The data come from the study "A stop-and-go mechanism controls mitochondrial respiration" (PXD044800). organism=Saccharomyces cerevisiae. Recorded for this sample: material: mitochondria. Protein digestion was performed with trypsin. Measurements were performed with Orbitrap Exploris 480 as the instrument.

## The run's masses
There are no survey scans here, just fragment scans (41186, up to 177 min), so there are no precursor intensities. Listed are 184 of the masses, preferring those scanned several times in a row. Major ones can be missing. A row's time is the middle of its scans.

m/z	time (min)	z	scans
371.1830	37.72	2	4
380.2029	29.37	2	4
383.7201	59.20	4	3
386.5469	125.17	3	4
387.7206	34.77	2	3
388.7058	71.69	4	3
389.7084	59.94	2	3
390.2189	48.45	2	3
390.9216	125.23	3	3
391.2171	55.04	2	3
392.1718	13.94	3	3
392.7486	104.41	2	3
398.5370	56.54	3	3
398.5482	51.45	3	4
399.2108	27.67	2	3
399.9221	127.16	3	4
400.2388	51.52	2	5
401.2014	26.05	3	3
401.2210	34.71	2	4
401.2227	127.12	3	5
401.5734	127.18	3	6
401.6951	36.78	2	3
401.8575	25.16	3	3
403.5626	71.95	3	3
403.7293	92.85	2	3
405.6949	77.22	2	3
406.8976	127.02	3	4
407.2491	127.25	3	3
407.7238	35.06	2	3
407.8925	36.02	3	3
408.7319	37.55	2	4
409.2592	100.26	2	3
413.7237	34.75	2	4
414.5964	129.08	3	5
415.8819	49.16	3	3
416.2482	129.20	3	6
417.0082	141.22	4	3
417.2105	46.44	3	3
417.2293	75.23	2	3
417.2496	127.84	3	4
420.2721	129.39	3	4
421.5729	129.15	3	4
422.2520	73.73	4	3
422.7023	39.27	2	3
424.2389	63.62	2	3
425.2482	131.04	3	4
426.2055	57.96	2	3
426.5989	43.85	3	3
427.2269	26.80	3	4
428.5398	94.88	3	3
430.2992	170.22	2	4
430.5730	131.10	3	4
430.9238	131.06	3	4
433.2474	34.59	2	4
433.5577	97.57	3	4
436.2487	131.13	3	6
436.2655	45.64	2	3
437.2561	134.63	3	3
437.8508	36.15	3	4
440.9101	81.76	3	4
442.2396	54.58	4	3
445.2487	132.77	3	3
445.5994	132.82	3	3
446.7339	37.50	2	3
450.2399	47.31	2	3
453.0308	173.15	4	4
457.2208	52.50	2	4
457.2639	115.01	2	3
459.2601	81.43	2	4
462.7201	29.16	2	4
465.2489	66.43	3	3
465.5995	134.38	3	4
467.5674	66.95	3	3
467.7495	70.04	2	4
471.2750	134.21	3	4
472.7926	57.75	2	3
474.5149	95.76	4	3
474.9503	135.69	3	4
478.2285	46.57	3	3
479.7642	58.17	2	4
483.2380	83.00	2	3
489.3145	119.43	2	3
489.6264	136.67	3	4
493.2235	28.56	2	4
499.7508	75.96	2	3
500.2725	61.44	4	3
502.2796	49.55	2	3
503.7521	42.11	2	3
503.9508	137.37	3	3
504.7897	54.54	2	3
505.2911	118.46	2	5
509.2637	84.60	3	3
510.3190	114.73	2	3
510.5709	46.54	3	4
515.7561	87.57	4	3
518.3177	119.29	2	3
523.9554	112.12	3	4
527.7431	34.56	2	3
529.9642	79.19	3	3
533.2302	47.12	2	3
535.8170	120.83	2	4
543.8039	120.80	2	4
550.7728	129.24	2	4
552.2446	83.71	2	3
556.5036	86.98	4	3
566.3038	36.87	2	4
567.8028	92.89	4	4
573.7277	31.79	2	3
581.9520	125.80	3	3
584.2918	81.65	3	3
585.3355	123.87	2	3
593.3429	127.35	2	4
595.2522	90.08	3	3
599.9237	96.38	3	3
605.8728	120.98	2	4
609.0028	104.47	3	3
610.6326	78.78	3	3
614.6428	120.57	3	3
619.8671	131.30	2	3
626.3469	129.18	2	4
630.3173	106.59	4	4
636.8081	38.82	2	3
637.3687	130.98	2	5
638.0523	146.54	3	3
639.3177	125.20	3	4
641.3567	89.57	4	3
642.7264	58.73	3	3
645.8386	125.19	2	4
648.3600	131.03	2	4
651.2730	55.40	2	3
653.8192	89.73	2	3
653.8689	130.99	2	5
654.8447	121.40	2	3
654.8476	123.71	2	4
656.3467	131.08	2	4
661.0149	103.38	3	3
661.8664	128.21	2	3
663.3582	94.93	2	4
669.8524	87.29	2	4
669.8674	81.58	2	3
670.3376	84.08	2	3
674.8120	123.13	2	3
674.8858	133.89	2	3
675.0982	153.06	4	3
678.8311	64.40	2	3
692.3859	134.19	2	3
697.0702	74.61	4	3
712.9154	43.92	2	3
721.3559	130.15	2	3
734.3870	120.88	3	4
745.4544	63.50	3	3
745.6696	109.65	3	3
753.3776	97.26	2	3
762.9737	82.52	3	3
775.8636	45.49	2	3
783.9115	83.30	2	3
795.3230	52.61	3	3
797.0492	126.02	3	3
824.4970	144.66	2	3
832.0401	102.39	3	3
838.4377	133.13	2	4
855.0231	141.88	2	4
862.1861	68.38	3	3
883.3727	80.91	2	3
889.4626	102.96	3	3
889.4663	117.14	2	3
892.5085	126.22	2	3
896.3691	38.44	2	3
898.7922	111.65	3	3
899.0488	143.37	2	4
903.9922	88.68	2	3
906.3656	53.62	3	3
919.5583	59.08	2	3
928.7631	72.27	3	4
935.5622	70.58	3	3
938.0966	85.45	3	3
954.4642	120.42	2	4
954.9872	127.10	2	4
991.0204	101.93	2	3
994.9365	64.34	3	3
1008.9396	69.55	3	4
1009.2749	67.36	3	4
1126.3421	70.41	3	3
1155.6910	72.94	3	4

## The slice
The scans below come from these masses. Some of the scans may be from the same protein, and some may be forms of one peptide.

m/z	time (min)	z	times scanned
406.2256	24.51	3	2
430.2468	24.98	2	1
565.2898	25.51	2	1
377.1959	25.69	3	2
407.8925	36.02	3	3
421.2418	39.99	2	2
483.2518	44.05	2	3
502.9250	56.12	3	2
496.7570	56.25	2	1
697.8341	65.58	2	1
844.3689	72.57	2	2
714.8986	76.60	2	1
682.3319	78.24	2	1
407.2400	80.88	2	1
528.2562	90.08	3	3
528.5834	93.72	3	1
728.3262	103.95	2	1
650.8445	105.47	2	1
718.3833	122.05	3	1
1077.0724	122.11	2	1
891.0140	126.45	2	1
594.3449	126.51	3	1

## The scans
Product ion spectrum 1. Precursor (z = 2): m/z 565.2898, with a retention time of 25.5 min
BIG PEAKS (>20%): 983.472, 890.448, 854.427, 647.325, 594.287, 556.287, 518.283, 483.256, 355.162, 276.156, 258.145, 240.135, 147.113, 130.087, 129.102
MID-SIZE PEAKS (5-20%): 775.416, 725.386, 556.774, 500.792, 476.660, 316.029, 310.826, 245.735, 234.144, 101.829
Best candidate: [-17.0265]-QKDKELEEK
ID confidence: firm, 99%
Source protein: MICOS complex subunit MIC60 (MIC60, P36112)
Ion assignments: y1-H2O (129.102), y1-NH3 (130.087), y1 (147.113), b2 (240.135), y2-H2O (258.145), y2 (276.156), b3 (355.162), b4 (483.256), y4 (518.283), precursor-H2O^2 (556.287), precursor-NH3^2 (556.774), b5-H2O (594.287), y5 (647.325), b6 (725.386), y6 (775.416), b7 (854.427), y7 (890.448), b8 (983.472)

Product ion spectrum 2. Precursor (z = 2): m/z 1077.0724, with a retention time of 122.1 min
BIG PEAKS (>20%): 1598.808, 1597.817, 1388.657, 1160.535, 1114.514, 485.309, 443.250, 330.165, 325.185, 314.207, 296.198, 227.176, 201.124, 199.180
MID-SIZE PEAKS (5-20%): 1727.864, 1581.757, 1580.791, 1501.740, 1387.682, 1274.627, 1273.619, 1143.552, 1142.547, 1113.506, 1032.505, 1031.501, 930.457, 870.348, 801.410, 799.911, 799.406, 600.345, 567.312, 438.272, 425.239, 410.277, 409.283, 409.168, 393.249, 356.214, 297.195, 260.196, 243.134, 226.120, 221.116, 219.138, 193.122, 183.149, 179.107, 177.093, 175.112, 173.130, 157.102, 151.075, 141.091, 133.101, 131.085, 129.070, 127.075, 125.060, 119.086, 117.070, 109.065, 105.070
Best candidate: ILSLEPLNIETENSDPQLK
ID confidence: firm, 98%
Source protein: MICOS complex subunit MIC60 (MIC60, P36112)
Ion assignments: a2 (199.180), b2 (227.176), y2 (260.196), b3-H2O (296.198), b3 (314.207), internal PLN (325.185), internal SLE (330.165), b4-H2O (409.283), internal PLNI (438.272), internal LSLE (443.250), y4 (485.309), internal PLNIE (567.312), y5 (600.345), y14^2 (799.406), y14^2+i (799.911), y7 (801.410), y8 (930.457), y9 (1031.501), y9+i (1032.505), y10-H2O (1142.547), y10-H2O+i (1143.552), y10 (1160.535), y11 (1273.619), y11+i (1274.627), y12 (1387.682), y14-NH3 (1580.791), y14 (1597.817)

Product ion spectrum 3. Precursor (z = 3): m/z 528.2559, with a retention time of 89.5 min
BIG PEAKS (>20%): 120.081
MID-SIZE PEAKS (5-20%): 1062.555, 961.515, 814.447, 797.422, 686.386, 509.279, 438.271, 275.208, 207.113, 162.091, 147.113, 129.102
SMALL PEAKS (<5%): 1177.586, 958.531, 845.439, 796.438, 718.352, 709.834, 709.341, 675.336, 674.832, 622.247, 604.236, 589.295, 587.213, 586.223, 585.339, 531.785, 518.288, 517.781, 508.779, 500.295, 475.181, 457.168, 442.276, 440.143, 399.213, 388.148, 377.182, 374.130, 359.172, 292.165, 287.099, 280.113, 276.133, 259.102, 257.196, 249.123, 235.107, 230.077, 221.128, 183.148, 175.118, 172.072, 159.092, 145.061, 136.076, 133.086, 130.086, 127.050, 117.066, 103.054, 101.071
Best candidate: FSGNDTFQTFYKK
ID confidence: firm, 99%
Source protein: Mitochondrial 2-oxodicarboxylate carrier 1 (ODC1, Q03028)
Ion assignments: immonium Q (101.071), internal SG-CO (117.066), immonium F (120.081), internal SG-H2O (127.050), y1-H2O (129.102), y1-NH3 (130.086), immonium Y (136.076), internal SG (145.061), y1 (147.113), internal GN (172.072), a2 (207.113), internal TF-CO (221.128), internal ND (230.077), b2 (235.107), internal TF (249.123), y2-H2O (257.196), internal SGN (259.102), y2 (275.208), internal FQ (276.133), internal GND (287.099), internal YK (292.165), internal TFQ-H2O (359.172), internal SGND (374.130), internal TFQ (377.182), internal GNDT (388.148), y6-NH3^2 (399.213), y3 (438.271), y8^2 (531.785), y4 (585.339), y9^2 (589.295), b6-H2O (604.236), b6 (622.247), y11^2 (674.832), y11^2+i (675.336), y5 (686.386), y12-H2O^2 (709.341), y12^2 (718.352), y6-H2O (796.438), y6-NH3 (797.422), y6 (814.447), y7 (961.515), y8 (1062.555), y9 (1177.586)

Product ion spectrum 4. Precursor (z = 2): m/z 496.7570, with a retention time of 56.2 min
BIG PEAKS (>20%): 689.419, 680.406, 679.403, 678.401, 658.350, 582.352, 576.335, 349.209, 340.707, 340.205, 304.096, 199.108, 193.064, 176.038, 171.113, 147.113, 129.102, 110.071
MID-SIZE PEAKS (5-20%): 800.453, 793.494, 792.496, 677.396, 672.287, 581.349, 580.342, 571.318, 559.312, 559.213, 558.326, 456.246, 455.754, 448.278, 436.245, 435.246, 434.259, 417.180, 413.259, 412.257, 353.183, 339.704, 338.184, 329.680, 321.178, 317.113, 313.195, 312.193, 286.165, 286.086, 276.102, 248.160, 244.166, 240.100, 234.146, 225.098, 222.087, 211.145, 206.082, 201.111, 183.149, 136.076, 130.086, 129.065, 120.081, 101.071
Best candidate: [+27.9949]-M[+15.9949]QLQVTTK
ID confidence: good, 90%
Source protein: Mitochondrial 2-oxodicarboxylate carrier 1 (ODC1, Q03028)
Ion assignments: immonium Q (101.071), y1-H2O (129.102), y1-NH3 (130.086), y1 (147.113), b1 (176.038), b2-CH4SO (240.100), y2 (248.160), a2 (276.102), b2-H2O (286.086), b2 (304.096), y3 (349.209), b3-CH4SO (353.183), b3 (417.180), y4 (448.278), y5-H2O (558.326), y5-NH3 (559.312), y5 (576.335), y6 (689.419), y7-NH3 (800.453)

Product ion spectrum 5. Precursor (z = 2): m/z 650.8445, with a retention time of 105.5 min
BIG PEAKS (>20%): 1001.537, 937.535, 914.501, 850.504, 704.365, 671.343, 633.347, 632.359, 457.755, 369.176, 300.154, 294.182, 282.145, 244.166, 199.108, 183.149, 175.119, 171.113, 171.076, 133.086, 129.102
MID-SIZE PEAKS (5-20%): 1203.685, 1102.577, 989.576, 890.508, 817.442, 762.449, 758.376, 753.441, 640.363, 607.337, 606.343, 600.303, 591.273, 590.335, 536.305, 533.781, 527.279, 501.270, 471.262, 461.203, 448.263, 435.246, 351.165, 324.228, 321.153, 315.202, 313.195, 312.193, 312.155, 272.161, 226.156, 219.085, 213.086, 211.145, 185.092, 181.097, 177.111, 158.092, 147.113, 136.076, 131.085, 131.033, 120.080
Best candidate: [+27.9949]-GITSPILM[+15.9949]EAPK
ID confidence: good, 85%
Source protein: Mitochondrial 2-oxodicarboxylate carrier 1 (ODC1, Q03028)
Ion assignments: y1-H2O (129.102), y1 (147.113), a2 (171.113), b2-H2O (181.097), internal PI-CO (183.149), internal SP (185.092), b2 (199.108), internal PI (211.145), y2-H2O (226.156), y2 (244.166), a3 (272.161), b3-H2O (282.145), b3 (300.154), y3 (315.202), internal PIL (324.228), b4-H2O (369.176), y8^2 (457.755), internal LM[+15.9949]EA (461.203), internal PILM[+15.9949] (471.262), y9^2 (501.270), y5-CH4SO (527.279), internal PILM[+15.9949]E (600.303), y6-CH4SO (640.363), internal PILM[+15.9949]EA (671.343), y6 (704.365), y7 (817.442), y8-CH4SO (850.504), y8 (914.501), y9-CH4SO (937.535), y9 (1001.537), y10 (1102.577)

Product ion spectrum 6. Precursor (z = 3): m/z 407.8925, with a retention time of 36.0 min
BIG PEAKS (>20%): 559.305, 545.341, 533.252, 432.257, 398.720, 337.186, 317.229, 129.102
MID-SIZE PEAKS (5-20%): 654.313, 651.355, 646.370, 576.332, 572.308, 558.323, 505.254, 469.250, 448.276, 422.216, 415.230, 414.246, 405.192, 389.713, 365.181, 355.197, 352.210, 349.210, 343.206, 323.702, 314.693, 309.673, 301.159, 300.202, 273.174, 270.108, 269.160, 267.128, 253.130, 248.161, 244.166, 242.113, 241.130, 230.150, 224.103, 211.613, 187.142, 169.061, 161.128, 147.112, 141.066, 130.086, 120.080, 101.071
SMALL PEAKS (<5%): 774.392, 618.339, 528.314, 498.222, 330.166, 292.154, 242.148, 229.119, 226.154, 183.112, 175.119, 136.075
Relative to scan 4, this peptide measures about 229.16 Da heavier. Shared peaks include that scan's y1, y2, y3, y4 and y5. Moved by the same mass: scan 4's b1 to 405.192 (b3 here), b2 to 533.252 (b4 here).
Best candidate: TRM[+15.9949]QLQVTTK
ID confidence: firm, 99%
Source protein: Mitochondrial 2-oxodicarboxylate carrier 1 (ODC1, Q03028)
Ion assignments: immonium Q (101.071), y1-H2O (129.102), y1-NH3 (130.086), y1 (147.112), y2-H2O (230.150), b2-NH3 (241.130), y2 (248.161), b4^2 (267.128), y3 (349.210), b3 (405.192), y4 (448.276), b4-CH4SO (469.250), a4 (505.254), b4 (533.252), y5-H2O (558.323), y5-NH3 (559.305), y5 (576.332), b6 (774.392)

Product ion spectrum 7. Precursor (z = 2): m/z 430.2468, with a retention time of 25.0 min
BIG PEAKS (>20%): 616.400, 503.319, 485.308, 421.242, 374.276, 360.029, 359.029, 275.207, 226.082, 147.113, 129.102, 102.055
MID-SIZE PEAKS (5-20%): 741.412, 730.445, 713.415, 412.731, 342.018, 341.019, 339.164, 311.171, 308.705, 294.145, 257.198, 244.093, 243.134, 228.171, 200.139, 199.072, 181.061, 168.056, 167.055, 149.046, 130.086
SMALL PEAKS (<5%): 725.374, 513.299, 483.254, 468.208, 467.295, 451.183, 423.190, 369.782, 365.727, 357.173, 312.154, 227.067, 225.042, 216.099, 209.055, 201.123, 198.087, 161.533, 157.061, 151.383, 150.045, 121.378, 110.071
Best candidate: ENIEVKK
ID confidence: firm, 99%
Source protein: MICOS complex subunit MIC60 (MIC60, P36112)
Ion assignments: a1 (102.055), y1-H2O (129.102), y1-NH3 (130.086), y1 (147.113), a2 (216.099), b2-H2O (226.082), b2-NH3 (227.067), internal VK (228.171), internal IE (243.134), b2 (244.093), y2-H2O (257.198), y2 (275.207), y5^2 (308.705), b3-H2O (339.164), b3 (357.173), y6^2 (365.727), y3 (374.276), precursor-H2O^2 (421.242), b4-H2O (468.208), y4-H2O (485.308), y4 (503.319), y5 (616.400), y6-NH3 (713.415), y6 (730.445)

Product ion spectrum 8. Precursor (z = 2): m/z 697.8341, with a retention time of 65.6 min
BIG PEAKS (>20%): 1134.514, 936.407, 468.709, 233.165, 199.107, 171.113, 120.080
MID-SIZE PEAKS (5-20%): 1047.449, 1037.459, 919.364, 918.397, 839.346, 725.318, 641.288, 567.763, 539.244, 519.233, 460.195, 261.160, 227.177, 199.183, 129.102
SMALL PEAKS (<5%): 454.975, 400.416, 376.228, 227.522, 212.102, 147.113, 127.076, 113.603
Best candidate: IFPTPNGEM[+31.9898]TQK
ID confidence: good, 85%
Source protein: Mitochondrial 2-oxodicarboxylate carrier 1 (ODC1, Q03028)
Ion assignments: immonium F (120.080), y1-H2O (129.102), y1 (147.113), internal PT-CO (171.113), internal PT (199.107), internal PN (212.102), a2 (233.165), b2 (261.160), y8-NH3^2 (460.195), y8^2 (468.709), y9^2 (519.233), y4 (539.244), y10^2 (567.763), y11^2 (641.288), y6 (725.318), y7 (839.346), y8-H2O (918.397), y8 (936.407), y9 (1037.459), y10 (1134.514)

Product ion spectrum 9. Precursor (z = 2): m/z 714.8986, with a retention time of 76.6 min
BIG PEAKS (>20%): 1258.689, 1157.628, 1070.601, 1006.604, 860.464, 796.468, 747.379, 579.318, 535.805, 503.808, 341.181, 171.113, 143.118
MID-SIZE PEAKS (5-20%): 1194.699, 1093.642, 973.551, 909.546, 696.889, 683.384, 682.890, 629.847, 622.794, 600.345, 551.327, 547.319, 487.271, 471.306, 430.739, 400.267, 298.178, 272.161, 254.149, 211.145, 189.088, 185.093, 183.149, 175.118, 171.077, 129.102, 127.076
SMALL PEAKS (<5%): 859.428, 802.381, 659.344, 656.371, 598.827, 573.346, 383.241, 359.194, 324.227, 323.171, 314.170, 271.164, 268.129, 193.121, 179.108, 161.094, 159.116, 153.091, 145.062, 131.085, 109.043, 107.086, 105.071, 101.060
Best candidate: GITSPILM[+15.9949]EAPKR
ID confidence: firm, 99%
Source protein: Mitochondrial 2-oxodicarboxylate carrier 1 (ODC1, Q03028)
Ion assignments: a2 (143.118), internal TS-CO (161.094), internal TS-H2O (171.077), b2 (171.113), y1 (175.118), internal PI-CO (183.149), internal SP (185.093), internal TS (189.088), internal PI (211.145), b3-H2O (254.149), b3 (272.161), internal SPI (298.178), internal PIL (324.227), b4-H2O (341.181), b4 (359.194), y3-NH3 (383.241), y3 (400.267), y7^2 (430.739), y4 (471.306), y8^2 (487.271), y9-CH4SO^2 (503.808), y9^2 (535.805), y10-CH4SO^2 (547.319), b6-H2O (551.327), y10^2 (579.318), y5 (600.345), y11^2 (629.847), y6-CH4SO (683.384), y6 (747.379), y7-CH4SO (796.468), y7 (860.464), y8-CH4SO (909.546), y8 (973.551), y9-CH4SO (1006.604), y9 (1070.601), y10-CH4SO (1093.642), y10 (1157.628), y11 (1258.689)

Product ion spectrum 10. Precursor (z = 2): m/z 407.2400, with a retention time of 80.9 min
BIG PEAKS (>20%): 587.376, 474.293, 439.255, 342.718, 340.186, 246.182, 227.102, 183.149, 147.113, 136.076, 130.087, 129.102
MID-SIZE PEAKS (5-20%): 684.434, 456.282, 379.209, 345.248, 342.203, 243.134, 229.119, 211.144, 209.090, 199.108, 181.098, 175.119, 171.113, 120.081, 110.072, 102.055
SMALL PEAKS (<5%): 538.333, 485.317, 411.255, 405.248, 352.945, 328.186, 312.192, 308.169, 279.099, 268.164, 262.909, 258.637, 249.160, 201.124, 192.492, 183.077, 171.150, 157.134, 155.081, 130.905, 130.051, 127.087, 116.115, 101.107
Best candidate: [+27.9949]-TPIEVVK
ID confidence: good, 90%
Source protein: Mitochondrial 2-oxodicarboxylate carrier 1 (ODC1, Q03028)
Ion assignments: immonium K (101.107), a1 (102.055), y1-H2O (129.102), b1 (130.051), y1-NH3 (130.087), y1 (147.113), internal PI-CO (183.149), a2 (199.108), internal EV-CO (201.124), b2-H2O (209.090), internal PI (211.144), b2 (227.102), internal EV (229.119), internal IE (243.134), y2 (246.182), a3 (312.192), internal EVV (328.186), b3 (340.186), internal IEV (342.203), y6^2 (342.718), y3 (345.248), internal PIEV (439.255), y4-H2O (456.282), y4 (474.293), y5 (587.376), y6 (684.434)

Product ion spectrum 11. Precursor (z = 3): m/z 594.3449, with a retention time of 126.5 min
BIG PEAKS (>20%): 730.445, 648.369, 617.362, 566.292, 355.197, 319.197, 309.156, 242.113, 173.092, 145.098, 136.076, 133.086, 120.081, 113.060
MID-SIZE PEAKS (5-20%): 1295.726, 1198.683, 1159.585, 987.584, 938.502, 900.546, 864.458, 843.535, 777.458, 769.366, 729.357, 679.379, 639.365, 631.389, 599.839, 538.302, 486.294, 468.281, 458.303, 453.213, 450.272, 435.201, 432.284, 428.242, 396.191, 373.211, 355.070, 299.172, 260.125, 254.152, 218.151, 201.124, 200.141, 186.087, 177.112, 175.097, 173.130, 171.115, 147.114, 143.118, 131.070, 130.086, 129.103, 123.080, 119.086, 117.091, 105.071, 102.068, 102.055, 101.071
Best candidate: TASLLPPNSGILGQLTAK
ID confidence: firm, 99%
Source protein: MICOS complex subunit MIC60 (MIC60, P36112)
Ion assignments: immonium Q (101.071), y1-H2O (129.103), y1-NH3 (130.086), internal GI-CO (143.118), a2 (145.098), y1 (147.114), internal GI (171.115), b2 (173.092), internal GQ (186.087), y2-H2O (200.141), y2-NH3 (201.124), y2 (218.151), b3-H2O (242.113), b3 (260.125), internal LGQ (299.172), internal PPN (309.156), y3 (319.197), b4-H2O (355.197), b4 (373.211), internal PPNS (396.191), y4 (432.284), internal PPNSG (453.213), b5-H2O (468.281), b5 (486.294), internal PPNSGI (566.292), y12^2 (599.839), y6 (617.362), y13-H2O^2 (639.365), y13^2 (648.369), y7 (730.445), y8 (843.535), b9-NH3 (864.458), y9 (900.546), b10 (938.502), y10 (987.584), y12 (1198.683), y13 (1295.726)

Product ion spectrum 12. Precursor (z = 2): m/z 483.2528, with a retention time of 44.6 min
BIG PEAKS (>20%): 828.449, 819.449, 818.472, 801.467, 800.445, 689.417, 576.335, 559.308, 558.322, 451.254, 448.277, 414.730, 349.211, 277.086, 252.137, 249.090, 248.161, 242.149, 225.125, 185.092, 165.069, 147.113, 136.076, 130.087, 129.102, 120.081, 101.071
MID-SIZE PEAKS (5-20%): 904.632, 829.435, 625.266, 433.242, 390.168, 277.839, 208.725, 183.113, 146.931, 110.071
Compared with scan 4, the neutral mass is about 27.01 Da lighter. The peaks in common include scan 4's y1, y2, y3, y4, y5 and y6. Shifted by that mass: that scan's b2 to 277.086, b3 to 390.168.
Best candidate: M[+15.9949]Q[+0.9840]LQVTTK
ID confidence: firm, 99%
Source protein: Mitochondrial 2-oxodicarboxylate carrier 1 (ODC1, Q03028)
Ion assignments: immonium Q (101.071), y1-H2O (129.102), y1-NH3 (130.087), y1 (147.113), internal LQ (242.149), y2 (248.161), a2 (249.090), b2 (277.086), y3 (349.211), b3 (390.168), y4 (448.277), precursor-CH4SO^2 (451.254), y5-H2O (558.322), y5-NH3 (559.308), y5 (576.335), y6 (689.417), y7-H2O (800.445), y7 (818.472)

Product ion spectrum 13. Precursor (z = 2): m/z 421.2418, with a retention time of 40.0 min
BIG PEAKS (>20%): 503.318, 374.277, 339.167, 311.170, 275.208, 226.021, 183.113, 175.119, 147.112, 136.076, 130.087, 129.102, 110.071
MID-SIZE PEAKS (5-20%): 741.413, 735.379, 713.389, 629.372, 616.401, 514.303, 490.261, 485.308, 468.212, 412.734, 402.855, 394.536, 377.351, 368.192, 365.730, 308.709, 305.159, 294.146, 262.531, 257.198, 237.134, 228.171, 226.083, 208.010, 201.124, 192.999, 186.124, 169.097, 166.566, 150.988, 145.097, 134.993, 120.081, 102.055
Compared with scan 7, this peptide measures about 18.01 Da lighter. The peaks in common include scan 7's y1, y2, y3, y4, y5, y5^2 and y6^2. Moved by the same mass: scan 7's b2 to 226.083, b3 to 339.167.
Best candidate: [-18.0106]-ENIEVKK
ID confidence: good, 90%
Source protein: MICOS complex subunit MIC60 (MIC60, P36112)
Ion assignments: immonium E (102.055), y1-H2O (129.102), y1-NH3 (130.087), y1 (147.112), b2 (226.083), y2-H2O (257.198), y2 (275.208), y5^2 (308.709), a3 (311.170), b3 (339.167), y6^2 (365.730), y3 (374.277), precursor-NH3^2 (412.734), b4 (468.212), y4-H2O (485.308), y4 (503.318), y5 (616.401)

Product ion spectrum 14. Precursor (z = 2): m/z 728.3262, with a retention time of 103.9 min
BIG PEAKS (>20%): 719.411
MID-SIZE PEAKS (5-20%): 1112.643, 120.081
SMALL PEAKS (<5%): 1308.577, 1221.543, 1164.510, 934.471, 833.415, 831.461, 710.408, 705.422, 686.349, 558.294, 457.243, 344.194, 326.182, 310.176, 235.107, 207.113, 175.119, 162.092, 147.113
Best candidate: FSGN[+0.9840]DTFQTFYK
ID confidence: good, 95%
Source protein: Mitochondrial 2-oxodicarboxylate carrier 1 (ODC1, Q03028)
Ion assignments: immonium F (120.081), y1 (147.113), a2 (207.113), b2 (235.107), y2 (310.176), y3 (457.243), y4 (558.294), y5 (686.349), y6 (833.415), y7 (934.471), y9 (1164.510), y10 (1221.543), y11 (1308.577)

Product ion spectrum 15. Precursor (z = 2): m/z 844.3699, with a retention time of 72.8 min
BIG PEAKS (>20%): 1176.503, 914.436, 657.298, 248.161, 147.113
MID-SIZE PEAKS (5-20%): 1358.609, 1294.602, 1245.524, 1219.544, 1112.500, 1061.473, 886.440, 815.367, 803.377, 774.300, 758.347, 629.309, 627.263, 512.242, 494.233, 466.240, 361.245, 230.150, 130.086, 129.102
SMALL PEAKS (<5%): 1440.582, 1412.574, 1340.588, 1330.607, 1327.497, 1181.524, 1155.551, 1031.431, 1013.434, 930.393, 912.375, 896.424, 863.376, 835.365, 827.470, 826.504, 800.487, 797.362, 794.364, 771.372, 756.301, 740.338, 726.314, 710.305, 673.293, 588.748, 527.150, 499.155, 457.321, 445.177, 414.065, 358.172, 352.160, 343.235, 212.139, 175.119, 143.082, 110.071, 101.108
Best candidate: AAVDHYTGVM[+15.9949]DC[+47.9847]LTK
ID confidence: good, 90%
Source protein: Mitochondrial 2-oxodicarboxylate carrier 1 (ODC1, Q03028)
Ion assignments: immonium K (101.108), immonium H (110.071), y1-H2O (129.102), y1-NH3 (130.086), b2 (143.082), y1 (147.113), y2-H2O (230.150), y2 (248.161), y3-H2O (343.235), internal VDH (352.160), y3 (361.245), internal M[+15.9949]DC[+47.9847] (414.065), a5 (466.240), b5 (494.233), y4 (512.242), internal M[+15.9949]DC[+47.9847]L (527.150), b11^2 (588.748), y5 (627.263), b6 (657.298), y6-CH4SO (710.305), b7-H2O (740.338), y6-H2O (756.301), b7 (758.347), y6 (774.300), b8-H2O (797.362), b8 (815.367), precursor-H2O^2 (835.365), a9 (886.440), b9-H2O (896.424), y8-H2O (912.375), b9 (914.436), y8 (930.393), y9-H2O (1013.434), y9 (1031.431), b10 (1061.473), b11-CH4SO (1112.500), b11 (1176.503), b12 (1327.497), a13 (1412.574), b13 (1440.582)

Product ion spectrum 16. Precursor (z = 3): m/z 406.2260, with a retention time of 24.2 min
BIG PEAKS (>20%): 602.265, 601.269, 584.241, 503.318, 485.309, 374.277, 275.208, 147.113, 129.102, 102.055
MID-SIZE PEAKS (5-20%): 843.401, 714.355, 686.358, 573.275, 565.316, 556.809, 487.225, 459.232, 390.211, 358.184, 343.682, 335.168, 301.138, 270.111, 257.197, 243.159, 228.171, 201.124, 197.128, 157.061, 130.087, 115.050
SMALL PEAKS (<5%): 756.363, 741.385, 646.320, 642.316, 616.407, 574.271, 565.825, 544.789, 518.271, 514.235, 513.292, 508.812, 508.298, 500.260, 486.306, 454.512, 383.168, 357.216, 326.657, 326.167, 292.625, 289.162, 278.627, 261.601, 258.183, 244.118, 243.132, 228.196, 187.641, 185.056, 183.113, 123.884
Against scan 7, this peptide measures about 357.18 Da heavier. The peaks in common include that scan's y1, y2, y3, y4 and y5. Shifted by that mass: that scan's b2 to 601.269 (b5 here), b3 to 714.355 (b6 here).
Best candidate: SNRENIEVKK
ID confidence: firm, 99%
Source protein: MICOS complex subunit MIC60 (MIC60, P36112)
Ion assignments: immonium E (102.055), y1-H2O (129.102), y1-NH3 (130.087), y1 (147.113), b2-NH3 (185.056), y3^2 (187.641), internal VK (228.171), y4-H2O^2 (243.159), b4^2 (244.118), y2-H2O (257.197), y2-NH3 (258.183), y2 (275.208), b5-NH3^2 (292.625), b5^2 (301.138), y6-NH3^2 (357.216), b3 (358.184), y3 (374.277), a4 (459.232), y4-H2O (485.309), b4 (487.225), y4 (503.318), y8^2 (508.298), internal NREN (514.235), y9-NH3^2 (556.809), y9^2 (565.316), a5 (573.275), b5-NH3 (584.241), b5 (601.269), y5 (616.407), a6 (686.358), b6 (714.355), b7 (843.401)

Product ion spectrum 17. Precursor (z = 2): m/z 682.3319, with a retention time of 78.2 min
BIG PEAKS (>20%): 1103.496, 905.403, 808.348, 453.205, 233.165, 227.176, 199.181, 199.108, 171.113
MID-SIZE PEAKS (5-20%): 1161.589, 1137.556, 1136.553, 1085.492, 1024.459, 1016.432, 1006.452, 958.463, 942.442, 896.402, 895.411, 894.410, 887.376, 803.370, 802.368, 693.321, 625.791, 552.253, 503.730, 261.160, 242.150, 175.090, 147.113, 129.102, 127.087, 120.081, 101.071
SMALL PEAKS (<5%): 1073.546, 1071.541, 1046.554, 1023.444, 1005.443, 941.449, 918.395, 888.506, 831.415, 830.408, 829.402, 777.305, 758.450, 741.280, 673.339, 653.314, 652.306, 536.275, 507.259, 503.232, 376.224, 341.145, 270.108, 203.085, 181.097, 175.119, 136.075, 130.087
Relative to scan 8, the neutral mass is about 31.00 Da lighter. Recurring here: that scan's b2 and y1. Shifted by that mass, divided by the ion's charge: scan 8's y7 to 808.348, y8 to 905.403, y8^2 to 453.205, y9 to 1006.452, y9^2 to 503.730.
Best candidate: IFPTPN[+0.9840]GEMTQK
ID confidence: firm, 99%
Source protein: Mitochondrial 2-oxodicarboxylate carrier 1 (ODC1, Q03028)
Ion assignments: immonium Q (101.071), immonium F (120.081), y1-H2O (129.102), y1-NH3 (130.087), y1 (147.113), internal PT-CO (171.113), internal PT-H2O (181.097), internal PT (199.108), a2 (233.165), b2 (261.160), internal PN[+0.9840]G (270.108), y3 (376.224), y8^2 (453.205), y9^2 (503.730), y4 (507.259), y10^2 (552.253), y11^2 (625.791), y6 (693.321), y7 (808.348), y8 (905.403), y9 (1006.452), y10-H2O (1085.492), y10 (1103.496)

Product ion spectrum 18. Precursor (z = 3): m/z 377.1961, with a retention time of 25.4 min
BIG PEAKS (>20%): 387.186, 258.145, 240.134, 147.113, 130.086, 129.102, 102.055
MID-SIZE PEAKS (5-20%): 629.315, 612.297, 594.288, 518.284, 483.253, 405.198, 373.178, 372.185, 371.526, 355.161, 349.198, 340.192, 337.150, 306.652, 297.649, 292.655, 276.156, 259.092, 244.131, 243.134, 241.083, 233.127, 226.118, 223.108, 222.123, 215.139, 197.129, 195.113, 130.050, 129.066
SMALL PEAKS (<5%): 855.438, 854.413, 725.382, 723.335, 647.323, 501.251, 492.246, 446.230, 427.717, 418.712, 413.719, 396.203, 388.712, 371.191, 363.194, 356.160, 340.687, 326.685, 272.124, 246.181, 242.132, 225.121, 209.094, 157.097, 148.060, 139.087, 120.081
Same neutral mass as scan 1, in a different charge state and at about the same time. Recurring here: scan 1's b2, b3, b4, b6, y1, y2, y4 and y5.
Best candidate: [-17.0265]-QKDKELEEK
ID confidence: firm, 99%
Source protein: MICOS complex subunit MIC60 (MIC60, P36112)
Ion assignments: immonium E (102.055), y1-H2O (129.102), y1-NH3 (130.086), y1 (147.113), internal EL-CO (215.139), b2-H2O (222.123), b2-NH3 (223.108), internal EL-H2O (225.121), b4-H2O^2 (233.127), b2 (240.134), internal EE-H2O (241.083), b4^2 (242.132), internal EL (243.134), internal KD (244.131), y2-H2O (258.145), internal EE (259.092), y2 (276.156), b5-H2O^2 (297.649), b5^2 (306.652), b3-H2O (337.150), b3 (355.161), b6^2 (363.194), precursor-H2O^3 (371.191), y3-H2O (387.186), y3 (405.198), b7-H2O^2 (418.712), b7^2 (427.717), b4 (483.253), y4-NH3 (501.251), y4 (518.284), b5-H2O (594.288), b5 (612.297), y5-H2O (629.315), y5 (647.323), b6 (725.382)

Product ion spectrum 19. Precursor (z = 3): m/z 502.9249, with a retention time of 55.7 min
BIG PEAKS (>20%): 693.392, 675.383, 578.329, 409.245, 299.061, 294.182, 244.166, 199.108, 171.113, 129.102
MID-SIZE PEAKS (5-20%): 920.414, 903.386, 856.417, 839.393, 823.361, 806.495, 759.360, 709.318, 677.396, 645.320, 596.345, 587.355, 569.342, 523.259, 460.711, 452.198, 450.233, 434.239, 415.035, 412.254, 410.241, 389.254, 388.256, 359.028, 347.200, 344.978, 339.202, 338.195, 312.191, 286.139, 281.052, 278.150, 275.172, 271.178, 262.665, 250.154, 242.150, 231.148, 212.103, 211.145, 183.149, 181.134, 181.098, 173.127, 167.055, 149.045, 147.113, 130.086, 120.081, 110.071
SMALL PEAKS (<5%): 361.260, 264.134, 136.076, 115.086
Best candidate: KIFPTPNGEM[+15.9949]TQK
ID confidence: firm, 99%
Source protein: Mitochondrial 2-oxodicarboxylate carrier 1 (ODC1, Q03028)
Ion assignments: immonium F (120.081), y1-H2O (129.102), y1-NH3 (130.086), y1 (147.113), y2 (275.172), b5^2 (294.182), a3 (361.260), b3 (389.254), y8-NH3^2 (452.198), y8^2 (460.711), y4 (523.259), b5-H2O (569.342), b5 (587.355), y6-CH4SO (645.320), y6 (709.318), y7-CH4SO (759.360), y7 (823.361), y8-CH4SO (856.417), y8-NH3 (903.386), y8 (920.414)

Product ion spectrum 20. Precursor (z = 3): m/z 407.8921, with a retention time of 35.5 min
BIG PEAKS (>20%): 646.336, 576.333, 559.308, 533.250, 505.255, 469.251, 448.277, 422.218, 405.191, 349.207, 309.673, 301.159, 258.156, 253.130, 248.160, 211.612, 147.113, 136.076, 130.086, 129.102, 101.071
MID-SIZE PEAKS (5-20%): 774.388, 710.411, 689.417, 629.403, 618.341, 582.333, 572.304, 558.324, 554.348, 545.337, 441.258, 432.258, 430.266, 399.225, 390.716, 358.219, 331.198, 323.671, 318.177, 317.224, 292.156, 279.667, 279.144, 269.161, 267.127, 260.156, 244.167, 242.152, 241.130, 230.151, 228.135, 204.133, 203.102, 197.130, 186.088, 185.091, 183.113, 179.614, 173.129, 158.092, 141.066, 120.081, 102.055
Same precursor as scan 6. Recurring here: scan 6's b4, b4^2, b6, y1, y2, y3, y4 and y5.
Best candidate: TRM[+15.9949]QLQVTTK
ID confidence: firm, 99%
Source protein: Mitochondrial 2-oxodicarboxylate carrier 1 (ODC1, Q03028)
Ion assignments: immonium Q (101.071), y1-H2O (129.102), y1-NH3 (130.086), y1 (147.113), b3^2 (203.102), internal QV (228.135), y2-H2O (230.151), b2-NH3 (241.130), y2 (248.160), b2 (258.156), b4^2 (267.127), y5-H2O^2 (279.667), b5^2 (323.671), y3-H2O (331.198), y3 (349.207), b3 (405.191), y4-H2O (430.266), y4 (448.277), b4-CH4SO (469.251), a4 (505.255), b4 (533.250), y5-H2O (558.324), y5-NH3 (559.308), y5 (576.333), b5-CH4SO (582.333), a5 (618.341), b5 (646.336), y6 (689.417), b6 (774.388)

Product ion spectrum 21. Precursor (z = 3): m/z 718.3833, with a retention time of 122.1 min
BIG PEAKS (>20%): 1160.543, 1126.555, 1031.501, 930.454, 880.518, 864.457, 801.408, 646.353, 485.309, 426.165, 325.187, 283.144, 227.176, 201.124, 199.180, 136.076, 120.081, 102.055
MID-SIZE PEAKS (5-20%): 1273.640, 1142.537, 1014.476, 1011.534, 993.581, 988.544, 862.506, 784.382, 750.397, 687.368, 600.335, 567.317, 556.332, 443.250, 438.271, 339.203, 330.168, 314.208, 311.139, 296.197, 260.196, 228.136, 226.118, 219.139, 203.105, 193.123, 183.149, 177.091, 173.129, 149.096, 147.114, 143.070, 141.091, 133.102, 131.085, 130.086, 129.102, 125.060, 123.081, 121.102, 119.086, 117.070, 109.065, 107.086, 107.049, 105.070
Same neutral mass as scan 2, at another charge and at about the same time. The peaks in common include that scan's y2, y4, y5, y7, y8, y9, y10 and y11.
Best candidate: ILSLEPLNIETENSDPQLK
ID confidence: firm, 99%
Source protein: MICOS complex subunit MIC60 (MIC60, P36112)
Ion assignments: immonium E (102.055), y1-H2O (129.102), y1-NH3 (130.086), y1 (147.114), internal LS-CO (173.129), a2 (199.180), internal LS (201.124), internal PQ (226.118), b2 (227.176), internal LN (228.136), y2 (260.196), b3-H2O (296.197), b3 (314.208), internal PLN (325.187), internal SLE (330.168), internal PQL (339.203), internal PLNI (438.271), internal LSLE (443.250), y4 (485.309), b5 (556.332), internal PLNIE (567.317), y5 (600.335), y6 (687.368), y7-NH3 (784.382), y7 (801.408), b8-H2O (862.506), b8 (880.518), y8 (930.454), y18-H2O^2 (1011.534), y9-NH3 (1014.476), y9 (1031.501), y10-H2O (1142.537), y10 (1160.543), y11 (1273.640)
Likely interfering peptide: FYDFFAGSQNLK [z=2] - b2 (311.139), b3 (426.165), y6 (646.353), y8 (864.457), y10 (1126.555)

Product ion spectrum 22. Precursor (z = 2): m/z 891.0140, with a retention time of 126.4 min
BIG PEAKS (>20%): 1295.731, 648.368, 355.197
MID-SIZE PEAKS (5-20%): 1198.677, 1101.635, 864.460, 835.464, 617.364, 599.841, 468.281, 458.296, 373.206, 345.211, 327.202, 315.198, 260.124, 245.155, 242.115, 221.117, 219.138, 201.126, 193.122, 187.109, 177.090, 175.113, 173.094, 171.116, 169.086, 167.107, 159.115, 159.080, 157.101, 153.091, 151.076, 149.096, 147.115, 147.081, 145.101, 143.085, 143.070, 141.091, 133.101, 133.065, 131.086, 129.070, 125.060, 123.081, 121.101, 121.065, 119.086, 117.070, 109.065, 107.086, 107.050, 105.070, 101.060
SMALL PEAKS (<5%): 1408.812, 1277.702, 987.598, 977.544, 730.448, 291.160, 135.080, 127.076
The same neutral mass as scan 11, in a different charge state and at about the same time. Recurring here: that scan's y1, y6, y7, y10, y12, y12^2, y13 and y13^2.
Best candidate: TASLLPPNSGILGQLTAK
ID confidence: firm, 99%
Source protein: MICOS complex subunit MIC60 (MIC60, P36112)
Ion assignments: y1 (147.115), b2 (173.094), y2-NH3 (201.126), b3-H2O (242.115), b3 (260.124), a4 (345.211), b4-H2O (355.197), b4 (373.206), b5-H2O (468.281), y12^2 (599.841), y6 (617.364), y13^2 (648.368), y7 (730.448), b9-NH3 (864.460), y10 (987.598), y11 (1101.635), y12 (1198.677), y13-H2O (1277.702), y13 (1295.731), y14 (1408.812)

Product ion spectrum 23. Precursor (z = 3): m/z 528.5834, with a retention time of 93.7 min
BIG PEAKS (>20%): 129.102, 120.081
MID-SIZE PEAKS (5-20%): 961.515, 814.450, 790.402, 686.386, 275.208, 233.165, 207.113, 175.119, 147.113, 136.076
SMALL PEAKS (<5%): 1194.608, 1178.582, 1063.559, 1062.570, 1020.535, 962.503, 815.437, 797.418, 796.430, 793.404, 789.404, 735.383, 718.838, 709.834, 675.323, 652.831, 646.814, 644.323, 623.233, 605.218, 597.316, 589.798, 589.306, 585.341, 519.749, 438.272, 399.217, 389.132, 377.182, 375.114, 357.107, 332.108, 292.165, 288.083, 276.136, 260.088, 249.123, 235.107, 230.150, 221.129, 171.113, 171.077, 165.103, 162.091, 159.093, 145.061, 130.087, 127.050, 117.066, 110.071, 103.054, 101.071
Against scan 3, this peptide measures about 0.98 Da heavier. Recurring here: scan 3's y2, y3, y4, y5, y6, y7, y8 and y9^2. Shifted by that mass, divided by the ion's charge: scan 3's b6 to 623.233, y11^2 to 675.323, y12^2 to 718.838.
Best candidate: FSGN[+0.9840]DTFQTFYKK
ID confidence: good, 90%
Source protein: Mitochondrial 2-oxodicarboxylate carrier 1 (ODC1, Q03028)
Ion assignments: immonium Q (101.071), internal SG-CO (117.066), immonium F (120.081), internal SG-H2O (127.050), y1-H2O (129.102), y1-NH3 (130.087), immonium Y (136.076), internal SG (145.061), y1 (147.113), a2 (207.113), internal TF-CO (221.129), b2 (235.107), internal TF (249.123), internal SGN[+0.9840] (260.088), y2 (275.208), internal FQ (276.136), internal GN[+0.9840]D (288.083), internal YK (292.165), internal N[+0.9840]DT (332.108), internal SGN[+0.9840]D (375.114), internal TFQ (377.182), internal GN[+0.9840]DT (389.132), y6-NH3^2 (399.217), y3 (438.272), y4 (585.341), y9^2 (589.306), b6-H2O (605.218), b6 (623.233), y10^2 (646.814), y11^2 (675.323), y5 (686.386), y12-H2O^2 (709.834), y12^2 (718.838), y6-H2O (796.430), y6-NH3 (797.418), y6 (814.450), y7 (961.515), y8 (1062.570)

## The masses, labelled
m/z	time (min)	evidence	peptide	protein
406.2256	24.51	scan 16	SNRENIEVKK	MIC60
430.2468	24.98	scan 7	ENIEVKK	MIC60
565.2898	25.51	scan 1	[-17.0265]-QKDKELEEK	MIC60
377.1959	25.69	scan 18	[-17.0265]-QKDKELEEK	MIC60
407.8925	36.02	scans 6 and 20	TRM[+15.9949]QLQVTTK	ODC1
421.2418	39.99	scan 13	[-18.0106]-ENIEVKK	MIC60
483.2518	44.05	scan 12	M[+15.9949]Q[+0.9840]LQVTTK	ODC1
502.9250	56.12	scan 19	KIFPTPNGEM[+15.9949]TQK	ODC1
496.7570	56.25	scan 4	[+27.9949]-M[+15.9949]QLQVTTK	ODC1
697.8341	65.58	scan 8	IFPTPNGEM[+31.9898]TQK	ODC1
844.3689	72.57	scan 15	AAVDHYTGVM[+15.9949]DC[+47.9847]LTK	ODC1
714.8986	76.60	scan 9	GITSPILM[+15.9949]EAPKR	ODC1
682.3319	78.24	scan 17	IFPTPN[+0.9840]GEMTQK	ODC1
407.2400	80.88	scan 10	[+27.9949]-TPIEVVK	ODC1
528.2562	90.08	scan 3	FSGNDTFQTFYKK	ODC1
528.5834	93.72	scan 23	FSGN[+0.9840]DTFQTFYKK	ODC1
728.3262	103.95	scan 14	FSGN[+0.9840]DTFQTFYK	ODC1
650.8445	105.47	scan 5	[+27.9949]-GITSPILM[+15.9949]EAPK	ODC1
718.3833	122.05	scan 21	ILSLEPLNIETENSDPQLK	MIC60
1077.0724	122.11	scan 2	ILSLEPLNIETENSDPQLK	MIC60
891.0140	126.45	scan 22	TASLLPPNSGILGQLTAK	MIC60
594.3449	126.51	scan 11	TASLLPPNSGILGQLTAK	MIC60

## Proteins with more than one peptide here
- Scans 1, 2, 7, 11, 13, 16, 18, 21 and 22: 5 peptides of MICOS complex subunit MIC60 (MIC60, P36112). These scans cover residues 119-147, 245-253 and 443-460 of its 540 residues.
- Scans 3, 4, 5, 6, 8, 9, 10, 12, 14, 15, 17, 19, 20 and 23: 10 peptides of Mitochondrial 2-oxodicarboxylate carrier 1 (ODC1, Q03028). These scans cover residues 37-46, 56-70, 83-95, 99-123 and 159-165 of its 310 residues.